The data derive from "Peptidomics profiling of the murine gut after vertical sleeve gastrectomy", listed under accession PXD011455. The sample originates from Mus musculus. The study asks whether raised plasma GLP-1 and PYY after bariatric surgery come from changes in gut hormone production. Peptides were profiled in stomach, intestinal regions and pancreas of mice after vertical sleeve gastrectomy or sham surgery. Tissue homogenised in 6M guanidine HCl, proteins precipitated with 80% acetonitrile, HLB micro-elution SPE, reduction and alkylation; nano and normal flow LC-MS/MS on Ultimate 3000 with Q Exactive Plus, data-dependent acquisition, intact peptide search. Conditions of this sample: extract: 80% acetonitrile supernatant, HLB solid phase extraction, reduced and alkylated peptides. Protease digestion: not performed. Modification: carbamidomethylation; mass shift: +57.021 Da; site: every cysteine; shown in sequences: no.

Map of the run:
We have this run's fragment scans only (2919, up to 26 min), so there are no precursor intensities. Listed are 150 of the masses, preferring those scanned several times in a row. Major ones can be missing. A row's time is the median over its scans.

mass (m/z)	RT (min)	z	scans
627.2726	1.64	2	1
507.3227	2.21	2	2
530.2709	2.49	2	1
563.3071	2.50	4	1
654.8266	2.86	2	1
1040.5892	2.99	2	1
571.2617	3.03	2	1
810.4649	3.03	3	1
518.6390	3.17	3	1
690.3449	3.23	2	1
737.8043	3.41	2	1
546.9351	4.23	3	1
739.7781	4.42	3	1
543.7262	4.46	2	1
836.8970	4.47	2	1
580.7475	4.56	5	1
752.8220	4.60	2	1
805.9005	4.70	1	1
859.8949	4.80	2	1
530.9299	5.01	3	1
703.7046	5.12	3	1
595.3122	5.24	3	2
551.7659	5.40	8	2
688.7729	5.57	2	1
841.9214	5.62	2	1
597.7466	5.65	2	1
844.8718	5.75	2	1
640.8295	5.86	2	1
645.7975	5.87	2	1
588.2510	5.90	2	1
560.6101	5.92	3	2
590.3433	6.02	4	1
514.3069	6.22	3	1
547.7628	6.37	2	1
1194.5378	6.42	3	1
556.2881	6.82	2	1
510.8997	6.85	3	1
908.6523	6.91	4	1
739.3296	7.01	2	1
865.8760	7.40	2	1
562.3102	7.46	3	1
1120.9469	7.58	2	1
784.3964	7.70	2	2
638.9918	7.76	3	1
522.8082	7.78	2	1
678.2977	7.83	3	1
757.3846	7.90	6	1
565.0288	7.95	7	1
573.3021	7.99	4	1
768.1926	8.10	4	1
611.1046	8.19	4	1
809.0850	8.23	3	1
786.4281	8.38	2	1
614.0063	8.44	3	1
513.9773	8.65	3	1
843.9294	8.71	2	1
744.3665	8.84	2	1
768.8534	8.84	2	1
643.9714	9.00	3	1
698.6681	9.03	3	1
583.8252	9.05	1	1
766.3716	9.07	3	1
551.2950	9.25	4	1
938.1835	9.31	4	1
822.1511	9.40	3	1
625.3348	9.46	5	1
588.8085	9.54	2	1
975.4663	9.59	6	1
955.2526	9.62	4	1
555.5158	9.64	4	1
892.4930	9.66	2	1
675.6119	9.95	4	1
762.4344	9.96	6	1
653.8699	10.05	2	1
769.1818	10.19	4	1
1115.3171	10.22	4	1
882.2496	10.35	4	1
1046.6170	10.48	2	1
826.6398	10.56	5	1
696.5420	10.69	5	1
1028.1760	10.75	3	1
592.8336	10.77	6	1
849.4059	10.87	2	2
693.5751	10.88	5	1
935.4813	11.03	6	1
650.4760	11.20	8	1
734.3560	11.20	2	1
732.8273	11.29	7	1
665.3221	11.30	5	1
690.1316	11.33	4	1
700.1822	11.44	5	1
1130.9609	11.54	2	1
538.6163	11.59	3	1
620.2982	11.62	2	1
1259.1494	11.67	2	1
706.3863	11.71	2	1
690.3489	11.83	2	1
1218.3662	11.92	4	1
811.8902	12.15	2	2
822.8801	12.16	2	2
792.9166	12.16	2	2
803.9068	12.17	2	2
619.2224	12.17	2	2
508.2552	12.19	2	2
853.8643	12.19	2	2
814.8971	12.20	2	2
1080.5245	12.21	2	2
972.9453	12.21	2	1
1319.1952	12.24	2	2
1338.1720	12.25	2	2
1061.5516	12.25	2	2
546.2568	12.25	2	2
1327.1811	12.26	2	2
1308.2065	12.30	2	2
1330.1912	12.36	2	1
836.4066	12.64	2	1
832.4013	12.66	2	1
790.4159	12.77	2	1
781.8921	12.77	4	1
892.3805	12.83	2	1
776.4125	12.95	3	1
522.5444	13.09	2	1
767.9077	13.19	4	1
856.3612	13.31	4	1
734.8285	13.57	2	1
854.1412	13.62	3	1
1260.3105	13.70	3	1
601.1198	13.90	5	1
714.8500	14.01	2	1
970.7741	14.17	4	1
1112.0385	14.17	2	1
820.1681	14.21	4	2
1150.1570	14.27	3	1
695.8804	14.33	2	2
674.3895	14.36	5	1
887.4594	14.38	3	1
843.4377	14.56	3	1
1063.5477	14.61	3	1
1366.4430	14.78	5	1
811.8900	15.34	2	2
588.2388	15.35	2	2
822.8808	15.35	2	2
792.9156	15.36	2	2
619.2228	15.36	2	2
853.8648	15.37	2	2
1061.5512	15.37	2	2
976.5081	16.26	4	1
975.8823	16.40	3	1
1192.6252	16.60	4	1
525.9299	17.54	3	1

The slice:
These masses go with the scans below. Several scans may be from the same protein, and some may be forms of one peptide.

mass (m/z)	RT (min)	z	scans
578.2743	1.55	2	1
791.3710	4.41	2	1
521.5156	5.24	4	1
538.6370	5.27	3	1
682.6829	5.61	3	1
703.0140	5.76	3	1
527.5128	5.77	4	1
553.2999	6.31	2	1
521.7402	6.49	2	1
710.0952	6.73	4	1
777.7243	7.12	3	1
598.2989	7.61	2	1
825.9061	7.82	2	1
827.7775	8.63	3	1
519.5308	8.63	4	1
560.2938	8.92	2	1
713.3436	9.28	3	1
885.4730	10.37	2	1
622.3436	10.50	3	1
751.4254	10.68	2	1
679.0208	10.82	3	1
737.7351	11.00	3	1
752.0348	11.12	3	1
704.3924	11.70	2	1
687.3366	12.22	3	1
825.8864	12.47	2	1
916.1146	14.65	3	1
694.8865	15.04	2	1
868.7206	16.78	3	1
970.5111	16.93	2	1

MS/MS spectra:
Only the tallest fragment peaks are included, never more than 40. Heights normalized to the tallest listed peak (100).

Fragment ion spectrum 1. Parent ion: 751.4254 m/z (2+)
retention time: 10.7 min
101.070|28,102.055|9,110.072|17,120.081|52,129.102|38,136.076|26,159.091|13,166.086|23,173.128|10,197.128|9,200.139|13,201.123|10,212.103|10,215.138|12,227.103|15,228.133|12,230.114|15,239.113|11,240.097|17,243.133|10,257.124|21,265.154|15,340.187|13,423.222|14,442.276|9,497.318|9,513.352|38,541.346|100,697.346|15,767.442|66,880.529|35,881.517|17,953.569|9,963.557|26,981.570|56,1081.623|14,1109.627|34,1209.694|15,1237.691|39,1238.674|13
Fragment ions: Imm-Q (101.07), Imm-E (102.06), Imm-F (120.08), y1 (166.09), internal TV-28 (173.13), internal VP (197.13), internal QV-28 (200.14), internal TV (201.12), internal TQ-18 (212.10), internal LT (215.14), internal PE (227.10), internal QV (228.13), internal TQ (230.11), internal EL (243.13), internal QQ (257.12), y2 (265.15), internal PEL (340.19), b4 (442.28), a5 (513.35), b5 (541.35), b7 (767.44), b8 (880.53), b9-18 (963.56), b9 (981.57), b10 (1109.63), a11 (1209.69), b11 (1237.69)
Putative peptide: RALTVPELTQQVF
Posterior probability: 99%
From: Tubulin beta-5 chain (Tubb5, P99024)

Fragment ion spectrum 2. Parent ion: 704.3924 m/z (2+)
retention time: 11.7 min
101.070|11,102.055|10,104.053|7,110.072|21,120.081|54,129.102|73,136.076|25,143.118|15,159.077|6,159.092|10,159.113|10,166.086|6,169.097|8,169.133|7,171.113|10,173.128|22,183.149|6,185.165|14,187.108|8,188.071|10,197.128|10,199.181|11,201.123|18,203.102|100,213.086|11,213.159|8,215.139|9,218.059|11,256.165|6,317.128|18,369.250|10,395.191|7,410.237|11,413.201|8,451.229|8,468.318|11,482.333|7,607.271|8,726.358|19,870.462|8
Fragment ions: a2 (199.18), y2 (203.10), b5 (482.33)
Putative peptide: LIGVVVPDPDSLPS
Posterior probability: 30%
Alternatives: none of these, probability 70%
From: Long-chain-fatty-acid--CoA ligase 5 (Acsl5, Q8JZR0), if the peptide is right

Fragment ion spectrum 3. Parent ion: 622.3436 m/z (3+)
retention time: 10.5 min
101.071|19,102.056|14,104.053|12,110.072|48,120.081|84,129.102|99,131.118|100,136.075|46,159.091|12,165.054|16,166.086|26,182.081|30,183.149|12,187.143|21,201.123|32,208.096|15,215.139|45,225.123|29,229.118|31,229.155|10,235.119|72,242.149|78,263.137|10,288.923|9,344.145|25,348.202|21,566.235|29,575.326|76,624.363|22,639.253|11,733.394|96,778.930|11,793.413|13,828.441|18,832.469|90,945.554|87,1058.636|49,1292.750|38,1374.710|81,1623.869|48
Fragment ions: Imm-Q (101.07), Imm-E (102.06), Imm-M (104.05), Imm-H (110.07), Imm-F (120.08), y1 (166.09), b2-17 (225.12), internal PH (235.12), b2 (242.15), internal PHI (348.20), y5 (575.33), y7 (733.39), y8 (832.47), y9 (945.55), y10 (1058.64), y12 (1292.75), y15 (1623.87)
Putative peptide: LQMEAPHIIVGTPGRVF
Posterior probability: 99%
From: Eukaryotic initiation factor 4A-I (Eif4a1, P60843)

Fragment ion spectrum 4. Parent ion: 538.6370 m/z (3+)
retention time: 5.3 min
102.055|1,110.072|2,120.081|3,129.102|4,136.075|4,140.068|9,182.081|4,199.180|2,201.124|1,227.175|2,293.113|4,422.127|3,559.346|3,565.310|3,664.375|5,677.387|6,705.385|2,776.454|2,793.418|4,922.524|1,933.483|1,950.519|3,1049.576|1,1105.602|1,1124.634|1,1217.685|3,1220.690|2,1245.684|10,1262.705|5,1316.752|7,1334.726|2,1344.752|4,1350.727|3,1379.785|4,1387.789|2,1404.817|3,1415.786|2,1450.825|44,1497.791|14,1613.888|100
Fragment ions: Imm-E (102.06), Imm-F (120.08), Imm-Y (136.08), y1 (182.08), b4 (559.35), y5 (565.31), y6 (664.38), b5-17 (705.39), y7 (793.42), a7 (922.52), b7-17 (933.48), b7 (950.52), b10-17 (1245.68), b10 (1262.71), b11-17 (1344.75), y11-17 (1350.73), b12-17 (1415.79), y12-17 (1497.79), p (1613.89)
Putative peptide: VFRRYVEVGRVAY
Posterior probability: 99%
From: Large ribosomal subunit protein eL14 (Rpl14, Q9CR57)

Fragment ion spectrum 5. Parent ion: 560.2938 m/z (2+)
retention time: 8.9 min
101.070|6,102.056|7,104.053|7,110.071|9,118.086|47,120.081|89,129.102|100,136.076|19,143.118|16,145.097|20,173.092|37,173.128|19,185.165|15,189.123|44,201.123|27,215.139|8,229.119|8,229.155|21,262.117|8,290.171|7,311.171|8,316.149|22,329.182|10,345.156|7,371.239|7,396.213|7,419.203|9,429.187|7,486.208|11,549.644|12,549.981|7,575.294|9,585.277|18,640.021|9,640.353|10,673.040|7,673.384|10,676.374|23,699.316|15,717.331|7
Fragment ions: y1 (118.09), Imm-F (120.08), y2 (189.12), b3 (262.12), y3 (290.17), internal GGIT (329.18), b6-18 (429.19), b7-18 (486.21), b8-18 (585.28), y8 (673.38), b10-18 (699.32), b10 (717.33)
Putative peptide: GGFGGAGVGGITAV
Posterior probability: 90%
From: Keratin, type II cytoskeletal 8 (Krt8, P11679) (or a close relative)

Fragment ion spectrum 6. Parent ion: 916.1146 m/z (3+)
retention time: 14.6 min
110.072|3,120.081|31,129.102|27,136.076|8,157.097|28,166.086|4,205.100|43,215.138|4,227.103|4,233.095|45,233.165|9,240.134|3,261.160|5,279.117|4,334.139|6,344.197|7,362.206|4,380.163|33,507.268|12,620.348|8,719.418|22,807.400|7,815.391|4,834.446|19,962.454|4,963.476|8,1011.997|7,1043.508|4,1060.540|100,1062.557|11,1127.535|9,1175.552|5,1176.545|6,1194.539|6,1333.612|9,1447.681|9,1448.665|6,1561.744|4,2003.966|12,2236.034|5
Fragment ions: Imm-F (120.08), y1 (166.09), a2 (205.10), internal LT (215.14), internal PE (227.10), b2 (233.10), internal FL-28 (233.17), internal FL (261.16), internal MF (279.12), y3-17 (334.14), internal FLT-18 (344.20), internal FLT (362.21), b3 (380.16), y4 (507.27), y5 (620.35), y6 (719.42), y7 (834.45), y8 (963.48), y9-17 (1043.51), y9 (1060.54), y20(2+) (1127.54), y10 (1175.55), y10 13C (1176.55), y13 (1447.68), y18-18 (2003.97), y20-18 (2236.03)
Putative peptide: TMFLTMFGEKLNGTDPEDVIRNAF
Posterior probability: 99%
From: Myosin regulatory light chain 12B (Myl12b, Q3THE2) (or a close relative)

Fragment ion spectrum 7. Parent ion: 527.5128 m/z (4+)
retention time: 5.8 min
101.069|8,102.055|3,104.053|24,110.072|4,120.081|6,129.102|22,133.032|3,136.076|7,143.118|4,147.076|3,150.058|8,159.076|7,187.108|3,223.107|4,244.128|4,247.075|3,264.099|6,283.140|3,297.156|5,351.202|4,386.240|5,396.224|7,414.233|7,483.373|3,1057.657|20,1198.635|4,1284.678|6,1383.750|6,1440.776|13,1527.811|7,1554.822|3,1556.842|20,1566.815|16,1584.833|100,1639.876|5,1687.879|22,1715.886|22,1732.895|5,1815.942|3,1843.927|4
Fragment ions: Imm-E (102.06), Imm-M (104.05), y1 (150.06), y2-17 (247.08), y2 (264.10), b10 (1198.64), b12 (1440.78), b13 (1527.81), a14 (1556.84), b14-18 (1566.82), b14 (1584.83), a15 (1687.88), b15 (1715.89), a16 (1815.94), b16 (1843.93)
Putative peptide: RKLLEGEESRLESGMQNM
Posterior probability: 90%
From: Keratin, type II cytoskeletal 8 (Krt8, P11679) (or a close relative)

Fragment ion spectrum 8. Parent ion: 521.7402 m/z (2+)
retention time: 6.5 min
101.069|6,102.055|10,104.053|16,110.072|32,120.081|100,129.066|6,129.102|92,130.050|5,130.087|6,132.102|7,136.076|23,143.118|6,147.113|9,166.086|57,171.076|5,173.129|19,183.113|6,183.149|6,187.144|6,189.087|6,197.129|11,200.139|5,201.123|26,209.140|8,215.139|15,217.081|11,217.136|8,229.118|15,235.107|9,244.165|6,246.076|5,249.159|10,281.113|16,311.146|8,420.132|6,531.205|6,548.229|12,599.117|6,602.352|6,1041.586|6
Fragment ions: Imm-M (104.05), Imm-F (120.08), y1 (166.09), y2 (281.11), b4-17 (531.21), b4 (548.23)
Putative peptide: KCMQLTDF
Posterior probability: 75%
Alternatives: none of these, probability 25%
From: Large ribosomal subunit protein eL14 (Rpl14, Q9CR57), if the peptide is right

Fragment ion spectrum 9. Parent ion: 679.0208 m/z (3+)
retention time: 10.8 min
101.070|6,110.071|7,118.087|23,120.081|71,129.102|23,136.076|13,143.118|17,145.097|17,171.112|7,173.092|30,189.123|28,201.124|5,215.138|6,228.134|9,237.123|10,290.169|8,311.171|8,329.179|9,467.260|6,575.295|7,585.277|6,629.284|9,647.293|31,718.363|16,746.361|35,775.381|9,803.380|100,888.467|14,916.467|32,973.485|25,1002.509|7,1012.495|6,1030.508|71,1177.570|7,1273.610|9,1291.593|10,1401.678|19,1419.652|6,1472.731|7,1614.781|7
Against scan 5, this peptide measures about 915.47 Da heavier. The peaks in common include that scan's y1, y2 and y3. Shifted by that mass: scan 5's b3 to 1177.57 (b13 here).
Fragment ions: y1 (118.09), Imm-F (120.08), internal TA-28 (145.10), y2-18 (171.11), internal TA (173.09), y2 (189.12), internal IT (215.14), internal GLG (228.13), y3 (290.17), internal GGIT (329.18), b7-18 (629.28), b7 (647.29), a8 (718.36), b8 (746.36), a9 (775.38), b9 (803.38), a10 (888.47), b10 (916.47), b11 (973.49), a12 (1002.51), b12-18 (1012.50), b12 (1030.51), b13 (1177.57), b15-18 (1273.61), b17-18 (1401.68), b20-18 (1614.78)
Putative peptide: RGSMGTGVGLGGFGGAGVGGITAV
Posterior probability: 90%
From: Keratin, type II cytoskeletal 8 (Krt8, P11679) (or a close relative)

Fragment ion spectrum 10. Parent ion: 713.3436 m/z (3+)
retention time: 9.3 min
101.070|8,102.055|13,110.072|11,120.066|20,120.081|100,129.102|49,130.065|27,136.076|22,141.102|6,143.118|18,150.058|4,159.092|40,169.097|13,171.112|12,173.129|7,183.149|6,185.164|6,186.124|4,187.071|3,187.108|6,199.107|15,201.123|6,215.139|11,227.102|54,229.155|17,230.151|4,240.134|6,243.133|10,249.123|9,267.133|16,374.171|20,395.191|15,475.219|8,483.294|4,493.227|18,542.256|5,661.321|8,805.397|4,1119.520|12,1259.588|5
Fragment ions: Imm-Q (101.07), y1-18 (102.06), y1 (120.07), Imm-F (120.08), internal AP-28 (141.10), a2 (143.12), Imm-W (159.09), internal AP (169.10), b2 (171.11), internal VT-28 (173.13), internal GE (187.07), internal PE-28 (199.11), internal VT (201.12), internal PE (227.10), internal TK (230.15), internal APA (240.13), y2-18 (249.12), y2 (267.13), internal PEF (374.17), internal PAPE (395.19), y4-18 (475.22), y4 (493.23), internal PAPEF (542.26), y6 (661.32), b7 (805.40), b10 (1119.52)
Putative peptide: AVTKEEFQGEWTAPAPEFT
Posterior probability: 90%
From: Small ribosomal subunit protein uS2 (Rpsa, P14206)

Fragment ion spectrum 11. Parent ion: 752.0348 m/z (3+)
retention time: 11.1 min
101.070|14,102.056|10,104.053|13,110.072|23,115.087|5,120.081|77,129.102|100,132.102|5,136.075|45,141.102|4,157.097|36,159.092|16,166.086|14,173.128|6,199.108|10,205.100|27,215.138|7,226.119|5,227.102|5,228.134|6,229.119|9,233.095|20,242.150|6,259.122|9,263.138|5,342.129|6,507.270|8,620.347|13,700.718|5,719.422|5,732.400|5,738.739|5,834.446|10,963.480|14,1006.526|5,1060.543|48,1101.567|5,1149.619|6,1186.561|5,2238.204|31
Relative to scan 6, the neutral mass is about 492.24 Da lighter. Shared peaks include scan 6's b2, y1, y4, y5, y6, y7, y8 and y9.
Fragment ions: Imm-E (102.06), Imm-M (104.05), Imm-F (120.08), y1 (166.09), a2 (205.10), b2 (233.10), internal DPE (342.13), y4 (507.27), y5 (620.35), y6 (719.42), y7 (834.45), y8 (963.48), y9 (1060.54)
Putative peptide: TMFGEKLNGTDPEDVIRNAF
Posterior probability: 90%
From: Myosin regulatory light chain 12B (Myl12b, Q3THE2) (or a close relative)

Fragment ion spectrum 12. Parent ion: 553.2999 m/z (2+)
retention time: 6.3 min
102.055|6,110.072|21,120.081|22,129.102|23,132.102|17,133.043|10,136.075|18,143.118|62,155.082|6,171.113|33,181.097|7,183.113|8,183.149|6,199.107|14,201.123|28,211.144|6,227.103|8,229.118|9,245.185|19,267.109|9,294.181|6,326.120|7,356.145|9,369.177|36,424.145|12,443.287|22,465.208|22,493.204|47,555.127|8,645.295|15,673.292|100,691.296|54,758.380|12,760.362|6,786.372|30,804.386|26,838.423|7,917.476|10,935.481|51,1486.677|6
Fragment ions: Imm-E (102.06), Imm-H (110.07), y1 (132.10), a2 (143.12), b2 (171.11), y2 (245.19), internal PEE (356.15), y4 (443.29), internal EHPT (465.21), internal PEEH (493.20), b6-18 (645.30), b7 (760.36), y7 (838.42), y8-18 (917.48), y8 (935.48)
Putative peptide: VAPEEHPTLL
Posterior probability: 95%
From: Actin, aortic smooth muscle (Acta2, P62737) (or a close relative)

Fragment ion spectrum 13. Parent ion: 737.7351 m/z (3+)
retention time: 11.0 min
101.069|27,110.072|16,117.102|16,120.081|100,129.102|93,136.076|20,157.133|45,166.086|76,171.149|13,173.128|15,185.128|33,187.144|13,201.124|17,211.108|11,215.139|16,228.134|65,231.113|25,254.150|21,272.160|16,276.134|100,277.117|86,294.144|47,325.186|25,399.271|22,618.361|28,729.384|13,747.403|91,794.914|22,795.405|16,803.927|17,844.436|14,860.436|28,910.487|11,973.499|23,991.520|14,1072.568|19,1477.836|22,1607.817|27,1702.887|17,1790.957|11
Fragment ions: Imm-F (120.08), a2 (157.13), y1 (166.09), internal LS-28 (173.13), b2 (185.13), internal TL-28 (187.14), internal LS (201.12), internal TL (215.14), internal VQ (228.13), b3-18 (254.15), b3 (272.16), y2-18 (276.13), y2-17 (277.12), y2 (294.14), b4-18 (325.19), b6 (618.36), b7 (747.40), b15-18(2+) (794.91), b15-17(2+) (795.41), b9 (991.52), b16-17 (1702.89)
Putative peptide: ALSAKFEPFSNKGQTLVVQF
Posterior probability: 90%
From: Calreticulin (Calr, P14211)

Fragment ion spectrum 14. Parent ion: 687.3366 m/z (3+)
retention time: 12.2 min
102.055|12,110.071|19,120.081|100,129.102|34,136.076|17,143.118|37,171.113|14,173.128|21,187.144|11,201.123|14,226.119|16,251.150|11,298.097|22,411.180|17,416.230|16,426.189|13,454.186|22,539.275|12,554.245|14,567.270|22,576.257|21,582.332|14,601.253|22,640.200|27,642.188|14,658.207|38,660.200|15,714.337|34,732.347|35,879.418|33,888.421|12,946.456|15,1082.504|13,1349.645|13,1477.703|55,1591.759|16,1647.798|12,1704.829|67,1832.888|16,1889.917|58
Fragment ions: Imm-E (102.06), Imm-H (110.07), Imm-F (120.08), a2 (173.13), b2 (201.12), internal CHI (411.18), y3 (416.23), internal GVCH (454.19), y4 (576.26), b6 (582.33), y6 (732.35), y7 (879.42), b11 (1082.50)
Putative peptide: SLGPQVAEGENVFGVCHIF
Posterior probability: 90%
From: Small ribosomal subunit protein uS11 (Rps14, P62264)

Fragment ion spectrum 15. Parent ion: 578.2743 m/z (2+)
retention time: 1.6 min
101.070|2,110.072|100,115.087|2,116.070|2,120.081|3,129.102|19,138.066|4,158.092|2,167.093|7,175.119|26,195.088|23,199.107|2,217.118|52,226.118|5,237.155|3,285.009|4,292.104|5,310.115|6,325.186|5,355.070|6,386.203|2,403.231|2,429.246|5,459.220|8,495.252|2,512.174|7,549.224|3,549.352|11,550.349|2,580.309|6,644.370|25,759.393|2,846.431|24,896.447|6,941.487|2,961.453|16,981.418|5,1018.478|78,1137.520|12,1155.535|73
Fragment ions: Imm-Q (101.07), Imm-H (110.07), y1-17 (158.09), a2 (167.09), y1 (175.12), b2 (195.09), b3-18 (292.10), b3 (310.12), y3-17 (386.20), y3 (403.23), b5 (512.17), y5 (644.37), y6 (759.39), y7 (846.43), y8 (961.45), b9 (981.42), y9 (1018.48), p (1155.54)
Putative peptide: HGDSDLQLDR
Posterior probability: 99%
From: Tubulin beta-5 chain (Tubb5, P99024)

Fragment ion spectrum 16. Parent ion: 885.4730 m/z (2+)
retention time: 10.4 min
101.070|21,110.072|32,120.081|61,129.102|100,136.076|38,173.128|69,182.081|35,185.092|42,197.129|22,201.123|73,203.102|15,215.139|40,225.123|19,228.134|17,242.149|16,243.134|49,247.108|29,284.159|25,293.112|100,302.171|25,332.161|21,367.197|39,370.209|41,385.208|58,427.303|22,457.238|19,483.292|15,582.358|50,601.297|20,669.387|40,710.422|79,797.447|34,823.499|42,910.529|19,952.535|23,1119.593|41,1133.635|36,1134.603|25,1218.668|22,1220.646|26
Fragment ions: Imm-Q (101.07), Imm-F (120.08), Imm-Y (136.08), a2 (173.13), y1 (182.08), internal SP (185.09), internal LT-18 (197.13), b2 (201.12), internal TT (203.10), internal LT (215.14), internal IE-18 (225.12), internal VQ (228.13), internal QI (242.15), internal IE (243.13), b3-18 (284.16), y2-18 (293.11), b3 (302.17), internal FSP (332.16), internal PSGK (370.21), b4-18 (385.21), internal PSGKL (483.29), internal PSGKLV (582.36), b11 (1119.59), y10 (1133.64), b12 (1218.67), y11 (1220.65)
Putative peptide: SLTTFSPSGKLVQIEY
Posterior probability: 90%
From: Proteasome subunit alpha type-2 (Psma2, P49722)

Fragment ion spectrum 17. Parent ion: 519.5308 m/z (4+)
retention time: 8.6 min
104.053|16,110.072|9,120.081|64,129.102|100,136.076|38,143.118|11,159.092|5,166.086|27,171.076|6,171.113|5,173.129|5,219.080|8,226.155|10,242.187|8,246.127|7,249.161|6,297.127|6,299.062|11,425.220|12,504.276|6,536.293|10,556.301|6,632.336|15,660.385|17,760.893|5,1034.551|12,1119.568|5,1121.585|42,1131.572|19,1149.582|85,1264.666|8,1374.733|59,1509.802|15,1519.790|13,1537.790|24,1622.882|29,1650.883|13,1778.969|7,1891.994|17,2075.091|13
Fragment ions: Imm-M (104.05), Imm-F (120.08), Imm-Y (136.08), y1 (166.09), a2 (219.08), internal PK (226.16), internal IK (242.19), y2 (297.13), y3 (425.22), internal YIKM (536.29), b12-17(2+) (760.89), a9 (1121.59), b9-18 (1131.57), b9 (1149.58), b11 (1374.73), a12 (1509.80), b12-18 (1519.79), b12 (1537.79), a13 (1622.88), b13 (1650.88), b14 (1778.97), b15-18 (1891.99), p (2075.09)
Putative peptide: DMLNRRYLSPKYIKMF
Posterior probability: 90%
From: Eukaryotic initiation factor 4A-I (Eif4a1, P60843)

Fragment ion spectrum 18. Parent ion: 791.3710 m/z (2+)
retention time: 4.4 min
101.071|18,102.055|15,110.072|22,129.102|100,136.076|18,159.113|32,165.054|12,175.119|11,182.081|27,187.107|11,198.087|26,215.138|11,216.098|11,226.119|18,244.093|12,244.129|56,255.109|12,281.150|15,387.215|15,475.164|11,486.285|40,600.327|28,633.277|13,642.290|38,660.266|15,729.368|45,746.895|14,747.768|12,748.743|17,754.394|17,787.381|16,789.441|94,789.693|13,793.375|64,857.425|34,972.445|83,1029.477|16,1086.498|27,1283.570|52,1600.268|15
Fragment ions: Imm-Q (101.07), Imm-E (102.06), Imm-Y (136.08), y1 (182.08), internal GAD (244.09), y2 (281.15), b3 (387.22), b4 (486.29), b5 (600.33), b13-18(2+) (642.29), b6 (729.37), b8 (857.43), b9 (972.45), b10 (1029.48), b11 (1086.50), b13-18 (1283.57)
Putative peptide: RMVVNEGADGGQSVY
Posterior probability: 99%
From: Adenosine 5'-monophosphoramidase HINT1 (Hint1, P70349)

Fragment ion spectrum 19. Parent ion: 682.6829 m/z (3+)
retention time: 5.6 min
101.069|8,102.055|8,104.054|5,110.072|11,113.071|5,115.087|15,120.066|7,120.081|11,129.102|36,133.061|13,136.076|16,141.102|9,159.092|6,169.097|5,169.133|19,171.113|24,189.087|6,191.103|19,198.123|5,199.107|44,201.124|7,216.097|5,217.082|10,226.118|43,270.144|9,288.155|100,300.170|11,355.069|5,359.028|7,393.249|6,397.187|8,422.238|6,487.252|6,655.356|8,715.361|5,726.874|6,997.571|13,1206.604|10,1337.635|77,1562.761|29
Fragment ions: Imm-Q (101.07), Imm-E (102.06), Imm-M (104.05), internal PA-28 (141.10), internal PA (169.10), internal PT-28 (171.11), a2 (189.09), y2 (191.10), internal PQ-28 (198.12), internal PT (199.11), b2 (217.08), internal PQ (226.12), y3-18 (270.14), y3 (288.16), internal PPAM (397.19), internal PQPV (422.24), b12 (1206.60), b15 (1562.76)
Putative peptide: SEQKGGKPEPPAMPQPVPTA
Posterior probability: 90%
From: Small ribosomal subunit protein uS3 (Rps3, P62908)

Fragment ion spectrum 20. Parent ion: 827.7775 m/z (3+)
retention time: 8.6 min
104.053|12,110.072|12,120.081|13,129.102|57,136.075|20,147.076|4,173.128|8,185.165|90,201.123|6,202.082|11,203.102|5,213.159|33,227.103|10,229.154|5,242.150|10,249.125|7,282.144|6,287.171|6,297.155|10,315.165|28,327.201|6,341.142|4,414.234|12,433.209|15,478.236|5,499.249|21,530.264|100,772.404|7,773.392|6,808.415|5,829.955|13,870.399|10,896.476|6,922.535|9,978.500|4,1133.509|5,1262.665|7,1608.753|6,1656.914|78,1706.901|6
Fragment ions: Imm-M (104.05), Imm-Y (136.08), internal SL-28 (173.13), a2 (185.17), internal SL (201.12), internal NS (202.08), b2 (213.16), internal PE (227.10), y2 (249.13), internal PPS (282.14), internal NSL-18 (297.16), internal NSL (315.17), b3 (327.20), internal PEN (341.14), b4 (414.23), y4 (433.21), internal PEGSK (499.25), y5 (530.26), y8 (870.40), y17(2+) (896.48)
Putative peptide: LVNSLYPEGSKPVKVPENPPSMV
Posterior probability: 90%
From: Transgelin (Tagln, P37804)

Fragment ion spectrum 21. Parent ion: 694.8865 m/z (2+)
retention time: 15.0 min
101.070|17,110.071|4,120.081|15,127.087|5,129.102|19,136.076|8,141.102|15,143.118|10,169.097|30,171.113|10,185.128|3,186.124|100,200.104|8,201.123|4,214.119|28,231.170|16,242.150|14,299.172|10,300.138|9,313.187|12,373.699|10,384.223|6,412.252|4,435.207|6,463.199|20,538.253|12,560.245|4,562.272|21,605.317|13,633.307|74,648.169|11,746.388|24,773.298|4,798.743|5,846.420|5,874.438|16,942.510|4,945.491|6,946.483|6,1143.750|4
Fragment ions: Imm-Q (101.07), Imm-Y (136.08), a2 (186.12), b2 (214.12), y2 (231.17), internal QAV (299.17), internal PAM (300.14), internal AIQ (313.19), internal AIQA (384.22), y4-18 (412.25), internal PAMY (463.20), internal PAMYV (562.27), internal PAMYVA (633.31), b8 (846.42)
Putative peptide: NVPAMYVAIQAVL
Posterior probability: 90%
From: Actin, aortic smooth muscle (Acta2, P62737) (or a close relative)

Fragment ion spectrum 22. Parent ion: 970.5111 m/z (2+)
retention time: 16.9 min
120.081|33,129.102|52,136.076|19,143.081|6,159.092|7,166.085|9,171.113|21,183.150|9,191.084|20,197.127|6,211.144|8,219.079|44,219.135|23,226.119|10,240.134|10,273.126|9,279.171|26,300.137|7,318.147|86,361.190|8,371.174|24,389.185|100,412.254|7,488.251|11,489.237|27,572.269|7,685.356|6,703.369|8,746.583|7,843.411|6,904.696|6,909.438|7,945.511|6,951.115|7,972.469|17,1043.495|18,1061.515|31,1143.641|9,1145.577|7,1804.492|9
Fragment ions: Imm-F (120.08), Imm-Y (136.08), y1 (166.09), internal VA (171.11), internal PL-28 (183.15), a2 (191.08), internal VP (197.13), internal PL (211.14), b2 (219.08), y2 (279.17), b3-18 (300.14), b3 (318.15), a4 (361.19), b4-18 (371.17), b4 (389.19), b5 (488.25), internal PLYD (489.24), internal PLYDTL (703.37)
Putative peptide: SMVAVPLYDTLGTEAIIF
Posterior probability: 90%
From: Long-chain-fatty-acid--CoA ligase 5 (Acsl5, Q8JZR0)

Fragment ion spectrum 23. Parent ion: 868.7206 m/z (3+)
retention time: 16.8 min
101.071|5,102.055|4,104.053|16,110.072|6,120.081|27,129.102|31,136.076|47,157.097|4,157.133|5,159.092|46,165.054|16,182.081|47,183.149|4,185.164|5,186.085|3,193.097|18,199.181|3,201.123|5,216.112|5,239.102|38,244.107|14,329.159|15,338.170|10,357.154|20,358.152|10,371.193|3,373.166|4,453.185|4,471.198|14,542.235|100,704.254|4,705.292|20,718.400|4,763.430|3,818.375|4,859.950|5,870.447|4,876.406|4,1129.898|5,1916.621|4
Fragment ions: Imm-Q (101.07), Imm-M (104.05), internal VG-28 (129.10), Imm-Y (136.08), internal VG (157.10), Imm-W (159.09), y1 (182.08), internal NA (186.09), internal SL (201.12), internal GW-28 (216.11), y2 (239.10), internal GW (244.11), a3 (329.16), y3 (338.17), b3 (357.15), internal GWN (358.15), internal DAAI (371.19), b4-18 (453.19), b4 (471.20), b5 (542.24), b6 (705.29), b7 (818.38)
Putative peptide: (ac)-AGWNAYIDSLMADGTCQDAAIVGY
Posterior probability: 90%
From: Profilin-1 (Pfn1, P62962)

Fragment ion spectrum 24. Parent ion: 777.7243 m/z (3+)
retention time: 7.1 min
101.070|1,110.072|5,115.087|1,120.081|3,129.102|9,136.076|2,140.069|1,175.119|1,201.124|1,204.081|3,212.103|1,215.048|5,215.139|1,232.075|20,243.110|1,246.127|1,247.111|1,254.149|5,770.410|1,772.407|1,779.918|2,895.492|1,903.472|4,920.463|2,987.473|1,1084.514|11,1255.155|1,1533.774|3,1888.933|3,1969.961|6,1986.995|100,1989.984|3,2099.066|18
Fragment ions: Imm-H (110.07), Imm-F (120.08), a2 (204.08), internal PN (212.10), b2 (232.08), y7 (987.47), y8 (1084.51), y12 (1533.77), y16-17 (1969.96), y16 (1987.00)
Putative peptide: ACLPNLERVGHPKERCFTF
Posterior probability: 90%
From: NADH-cytochrome b5 reductase 3 (Cyb5r3, Q9DCN2)

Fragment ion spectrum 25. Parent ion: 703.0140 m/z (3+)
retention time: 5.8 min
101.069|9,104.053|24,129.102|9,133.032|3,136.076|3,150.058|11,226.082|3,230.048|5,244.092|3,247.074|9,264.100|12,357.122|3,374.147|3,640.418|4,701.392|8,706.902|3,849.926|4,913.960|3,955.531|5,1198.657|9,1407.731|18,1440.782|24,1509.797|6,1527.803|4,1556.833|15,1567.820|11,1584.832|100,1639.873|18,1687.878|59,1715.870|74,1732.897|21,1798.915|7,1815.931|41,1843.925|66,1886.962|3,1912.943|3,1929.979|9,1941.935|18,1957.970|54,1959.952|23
Same neutral mass as scan 7, in a different charge state and at about the same time. The peaks in common include that scan's b10, b12, b13, b14, b15, b16, y1 and y2.
Fragment ions: Imm-Q (101.07), Imm-M (104.05), y1 (150.06), y2-17 (247.07), y2 (264.10), y3-18 (374.15), b5 (640.42), b15-17(2+) (849.93), b16-17(2+) (913.96), b8 (955.53), b10 (1198.66), b12 (1440.78), b13-18 (1509.80), b13 (1527.80), a14 (1556.83), b14-17 (1567.82), b14 (1584.83), a15 (1687.88), b15 (1715.87), a16 (1815.93), b16 (1843.93), a17 (1929.98), b17 (1957.97)
Putative peptide: RKLLEGEESRLESGMQNM
Posterior probability: 99%
From: Keratin, type II cytoskeletal 8 (Krt8, P11679) (or a close relative)

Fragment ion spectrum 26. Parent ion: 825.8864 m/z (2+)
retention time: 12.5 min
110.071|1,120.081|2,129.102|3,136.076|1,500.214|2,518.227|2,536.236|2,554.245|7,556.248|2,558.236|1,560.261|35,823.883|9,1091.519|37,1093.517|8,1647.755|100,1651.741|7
Fragment ions: none
Putative peptide: no confident match

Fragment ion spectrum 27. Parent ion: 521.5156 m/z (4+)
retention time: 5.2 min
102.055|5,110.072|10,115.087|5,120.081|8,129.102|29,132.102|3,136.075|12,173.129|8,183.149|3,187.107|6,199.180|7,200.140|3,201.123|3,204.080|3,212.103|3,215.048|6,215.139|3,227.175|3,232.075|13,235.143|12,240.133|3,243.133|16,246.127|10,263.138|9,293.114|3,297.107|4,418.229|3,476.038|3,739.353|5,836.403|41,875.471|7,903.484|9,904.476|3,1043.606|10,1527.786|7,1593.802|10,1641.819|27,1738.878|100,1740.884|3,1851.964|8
Against scan 24, this peptide measures about 248.12 Da lighter. Recurring here: that scan's b2. Shifted by that mass: scan 24's y7 to 739.35 (y5 here), y8 to 836.40 (y6 here), y16 to 1738.88 (y14 here).
Fragment ions: Imm-E (102.06), Imm-H (110.07), Imm-F (120.08), a2 (204.08), internal PN (212.10), internal LE-28 (215.14), b2 (232.08), internal LE (243.13), y5 (739.35), y6 (836.40), y12 (1527.79), y13 (1641.82), y14 (1738.88), b15-17 (1740.88), y15 (1851.96)
Putative peptide: ACLPNLERVGHPKERCF
Posterior probability: 90%
From: NADH-cytochrome b5 reductase 3 (Cyb5r3, Q9DCN2)

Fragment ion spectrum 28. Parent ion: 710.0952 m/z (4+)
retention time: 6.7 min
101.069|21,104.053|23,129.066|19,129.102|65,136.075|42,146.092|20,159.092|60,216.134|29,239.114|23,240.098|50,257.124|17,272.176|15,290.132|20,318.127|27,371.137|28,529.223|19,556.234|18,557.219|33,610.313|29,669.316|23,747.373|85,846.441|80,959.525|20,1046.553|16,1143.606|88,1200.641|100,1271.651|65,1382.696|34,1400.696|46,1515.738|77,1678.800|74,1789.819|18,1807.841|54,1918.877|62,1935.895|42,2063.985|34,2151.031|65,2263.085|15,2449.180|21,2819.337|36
Fragment ions: a1 (101.07), Imm-M (104.05), internal AG (129.07), Imm-Y (136.08), Imm-W (159.09), internal SK (216.13), b2-18 (239.11), b2-17 (240.10), b2 (257.12), internal MW-28 (290.13), internal MW (318.13), b3-17 (371.14), b4-18 (556.23), b4-17 (557.22), y4 (610.31), b5-18 (669.32), y5 (747.37), y6 (846.44), y7 (959.53), y8 (1046.55), y9 (1143.61), y10 (1200.64), y12-18 (1382.70), y13 (1515.74), y14 (1678.80), y15-18 (1789.82), y15 (1807.84), y16-17 (1918.88), y16 (1935.90), y17 (2063.99), y18 (2151.03)
Putative peptide: QQMWISKQEYDEAGPSIVHRKCF
Posterior probability: 99%
From: Actin, aortic smooth muscle (Acta2, P62737) (or a close relative)

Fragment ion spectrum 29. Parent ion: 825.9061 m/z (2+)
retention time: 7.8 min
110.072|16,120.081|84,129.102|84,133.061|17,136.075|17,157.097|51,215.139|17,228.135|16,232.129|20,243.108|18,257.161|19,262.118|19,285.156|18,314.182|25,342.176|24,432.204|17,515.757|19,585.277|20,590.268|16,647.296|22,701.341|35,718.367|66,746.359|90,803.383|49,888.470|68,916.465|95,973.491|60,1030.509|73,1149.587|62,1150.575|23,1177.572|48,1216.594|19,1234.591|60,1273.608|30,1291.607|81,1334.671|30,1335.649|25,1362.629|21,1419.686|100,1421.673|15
Relative to scan 9, the neutral mass is about 384.24 Da lighter. Recurring here: scan 9's b7, b8, b9, b10, b11, b12 and b13.
Fragment ions: Imm-F (120.08), internal GV-28 (129.10), y2 (133.06), internal GV (157.10), internal GLG (228.14), y3 (232.13), internal GGAG (243.11), internal GGF (262.12), internal GLGG (285.16), b4 (432.20), b12(2+) (515.76), b6 (590.27), b7 (647.30), b17-18(2+) (701.34), a8 (718.37), b8 (746.36), b9 (803.38), a10 (888.47), b10 (916.47), b11 (973.49), b12 (1030.51), a13 (1149.59), b13 (1177.57), b14-18 (1216.59), b14 (1234.59), b15-18 (1273.61), b15 (1291.61), b17 (1419.69)
Putative peptide: RGSMGTGVGLGGFGGAGVGG
Posterior probability: 99%
From: Keratin, type II cytoskeletal 8 (Krt8, P11679) (or a close relative)

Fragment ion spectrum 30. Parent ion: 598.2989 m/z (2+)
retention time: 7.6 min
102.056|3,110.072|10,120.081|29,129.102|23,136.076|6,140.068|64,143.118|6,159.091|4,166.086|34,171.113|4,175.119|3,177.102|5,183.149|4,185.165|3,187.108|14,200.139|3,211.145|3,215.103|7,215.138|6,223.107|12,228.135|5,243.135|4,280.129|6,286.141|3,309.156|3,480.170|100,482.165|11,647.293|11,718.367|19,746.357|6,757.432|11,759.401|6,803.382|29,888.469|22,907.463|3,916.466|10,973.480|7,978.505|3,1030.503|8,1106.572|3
Compared with scan 29, this peptide measures about 455.21 Da lighter. Recurring here: that scan's b7, b8, b9, b10, b11 and b12.
Fragment ions: Imm-F (120.08), y1 (166.09), y2 (223.11), internal GLG (228.14), y3 (280.13), b7 (647.29), a8 (718.37), b8 (746.36), b9 (803.38), a10 (888.47), b10 (916.47), b11 (973.48), b12 (1030.50)
Putative peptide: RGSMGTGVGLGGF
Posterior probability: 99%
From: Keratin, type II cytoskeletal 8 (Krt8, P11679) (or a close relative)

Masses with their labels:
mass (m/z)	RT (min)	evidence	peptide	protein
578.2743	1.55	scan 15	HGDSDLQLDR	Tubb5
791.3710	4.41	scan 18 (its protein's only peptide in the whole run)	RMVVNEGADGGQSVY	Hint1 (rests on one peptide)
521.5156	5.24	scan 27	ACLPNLERVGHPKERCF	Cyb5r3
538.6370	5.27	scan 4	VFRRYVEVGRVAY	Rpl14
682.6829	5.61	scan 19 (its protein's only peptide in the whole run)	SEQKGGKPEPPAMPQPVPTA	Rps3 (rests on one peptide)
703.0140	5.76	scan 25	RKLLEGEESRLESGMQNM	Krt8 (or a close relative)
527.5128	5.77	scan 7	RKLLEGEESRLESGMQNM	Krt8 (or a close relative)
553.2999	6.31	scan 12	VAPEEHPTLL	Acta2 (or a close relative)
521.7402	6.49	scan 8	KCMQLTDF (uncertain)	Rpl14, if the peptide is right
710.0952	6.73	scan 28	QQMWISKQEYDEAGPSIVHRKCF	Acta2 (or a close relative)
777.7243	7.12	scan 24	ACLPNLERVGHPKERCFTF	Cyb5r3
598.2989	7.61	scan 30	RGSMGTGVGLGGF	Krt8 (or a close relative)
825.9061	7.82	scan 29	RGSMGTGVGLGGFGGAGVGG	Krt8 (or a close relative)
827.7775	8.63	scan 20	LVNSLYPEGSKPVKVPENPPSMV	Tagln
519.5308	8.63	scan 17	DMLNRRYLSPKYIKMF	Eif4a1
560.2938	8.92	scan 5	GGFGGAGVGGITAV	Krt8 (or a close relative)
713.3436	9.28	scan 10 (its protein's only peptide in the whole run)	AVTKEEFQGEWTAPAPEFT	Rpsa (rests on one peptide)
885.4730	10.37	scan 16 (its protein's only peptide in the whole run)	SLTTFSPSGKLVQIEY	Psma2 (rests on one peptide)
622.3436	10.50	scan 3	LQMEAPHIIVGTPGRVF	Eif4a1
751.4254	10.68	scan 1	RALTVPELTQQVF	Tubb5
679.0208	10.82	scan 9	RGSMGTGVGLGGFGGAGVGGITAV	Krt8 (or a close relative)
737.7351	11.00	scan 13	ALSAKFEPFSNKGQTLVVQF	Calr
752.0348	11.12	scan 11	TMFGEKLNGTDPEDVIRNAF	Myl12b (or a close relative)
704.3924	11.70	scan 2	LIGVVVPDPDSLPS (only a guess)	Acsl5, if the peptide is right
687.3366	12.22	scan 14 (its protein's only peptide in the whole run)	SLGPQVAEGENVFGVCHIF	Rps14 (rests on one peptide)
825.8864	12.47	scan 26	not assigned	-
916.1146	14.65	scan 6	TMFLTMFGEKLNGTDPEDVIRNAF	Myl12b (or a close relative)
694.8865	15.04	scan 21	NVPAMYVAIQAVL	Acta2 (or a close relative)
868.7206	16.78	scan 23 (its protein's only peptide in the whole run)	(ac)-AGWNAYIDSLMADGTCQDAAIVGY	Pfn1 (rests on one peptide)
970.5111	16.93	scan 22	SMVAVPLYDTLGTEAIIF	Acsl5

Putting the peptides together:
- Scans 1 and 15: 2 peptides of Tubulin beta-5 chain (Tubb5, P99024). These scans cover residues 37-46 and 282-294 of its 444 residues.
- Scans 3 and 17: 2 peptides of Eukaryotic initiation factor 4A-I (Eif4a1, P60843). These scans cover residues 147-179 of its 406 residues.
- Scans 5, 7, 9, 25, 29 and 30: 5 peptides of Keratin, type II cytoskeletal 8 (Krt8, P11679). These scans cover residues 49-72 and 398-415 of its 490 residues.
- Scans 6 and 11: 2 peptides of Myosin regulatory light chain 12B (Myl12b, Q3THE2). These scans cover residues 84-107 of its 172 residues. Each could also come from a close relative.
- Scans 12, 21 and 28: 3 peptides of Actin, aortic smooth muscle (Acta2, P62737). These scans cover residues 98-107, 130-142 and 355-377 of its 377 residues. Each could also come from a close relative.
- Scans 24 and 27: 2 peptides of NADH-cytochrome b5 reductase 3 (Cyb5r3, Q9DCN2). These scans cover residues 283-301 of its 301 residues.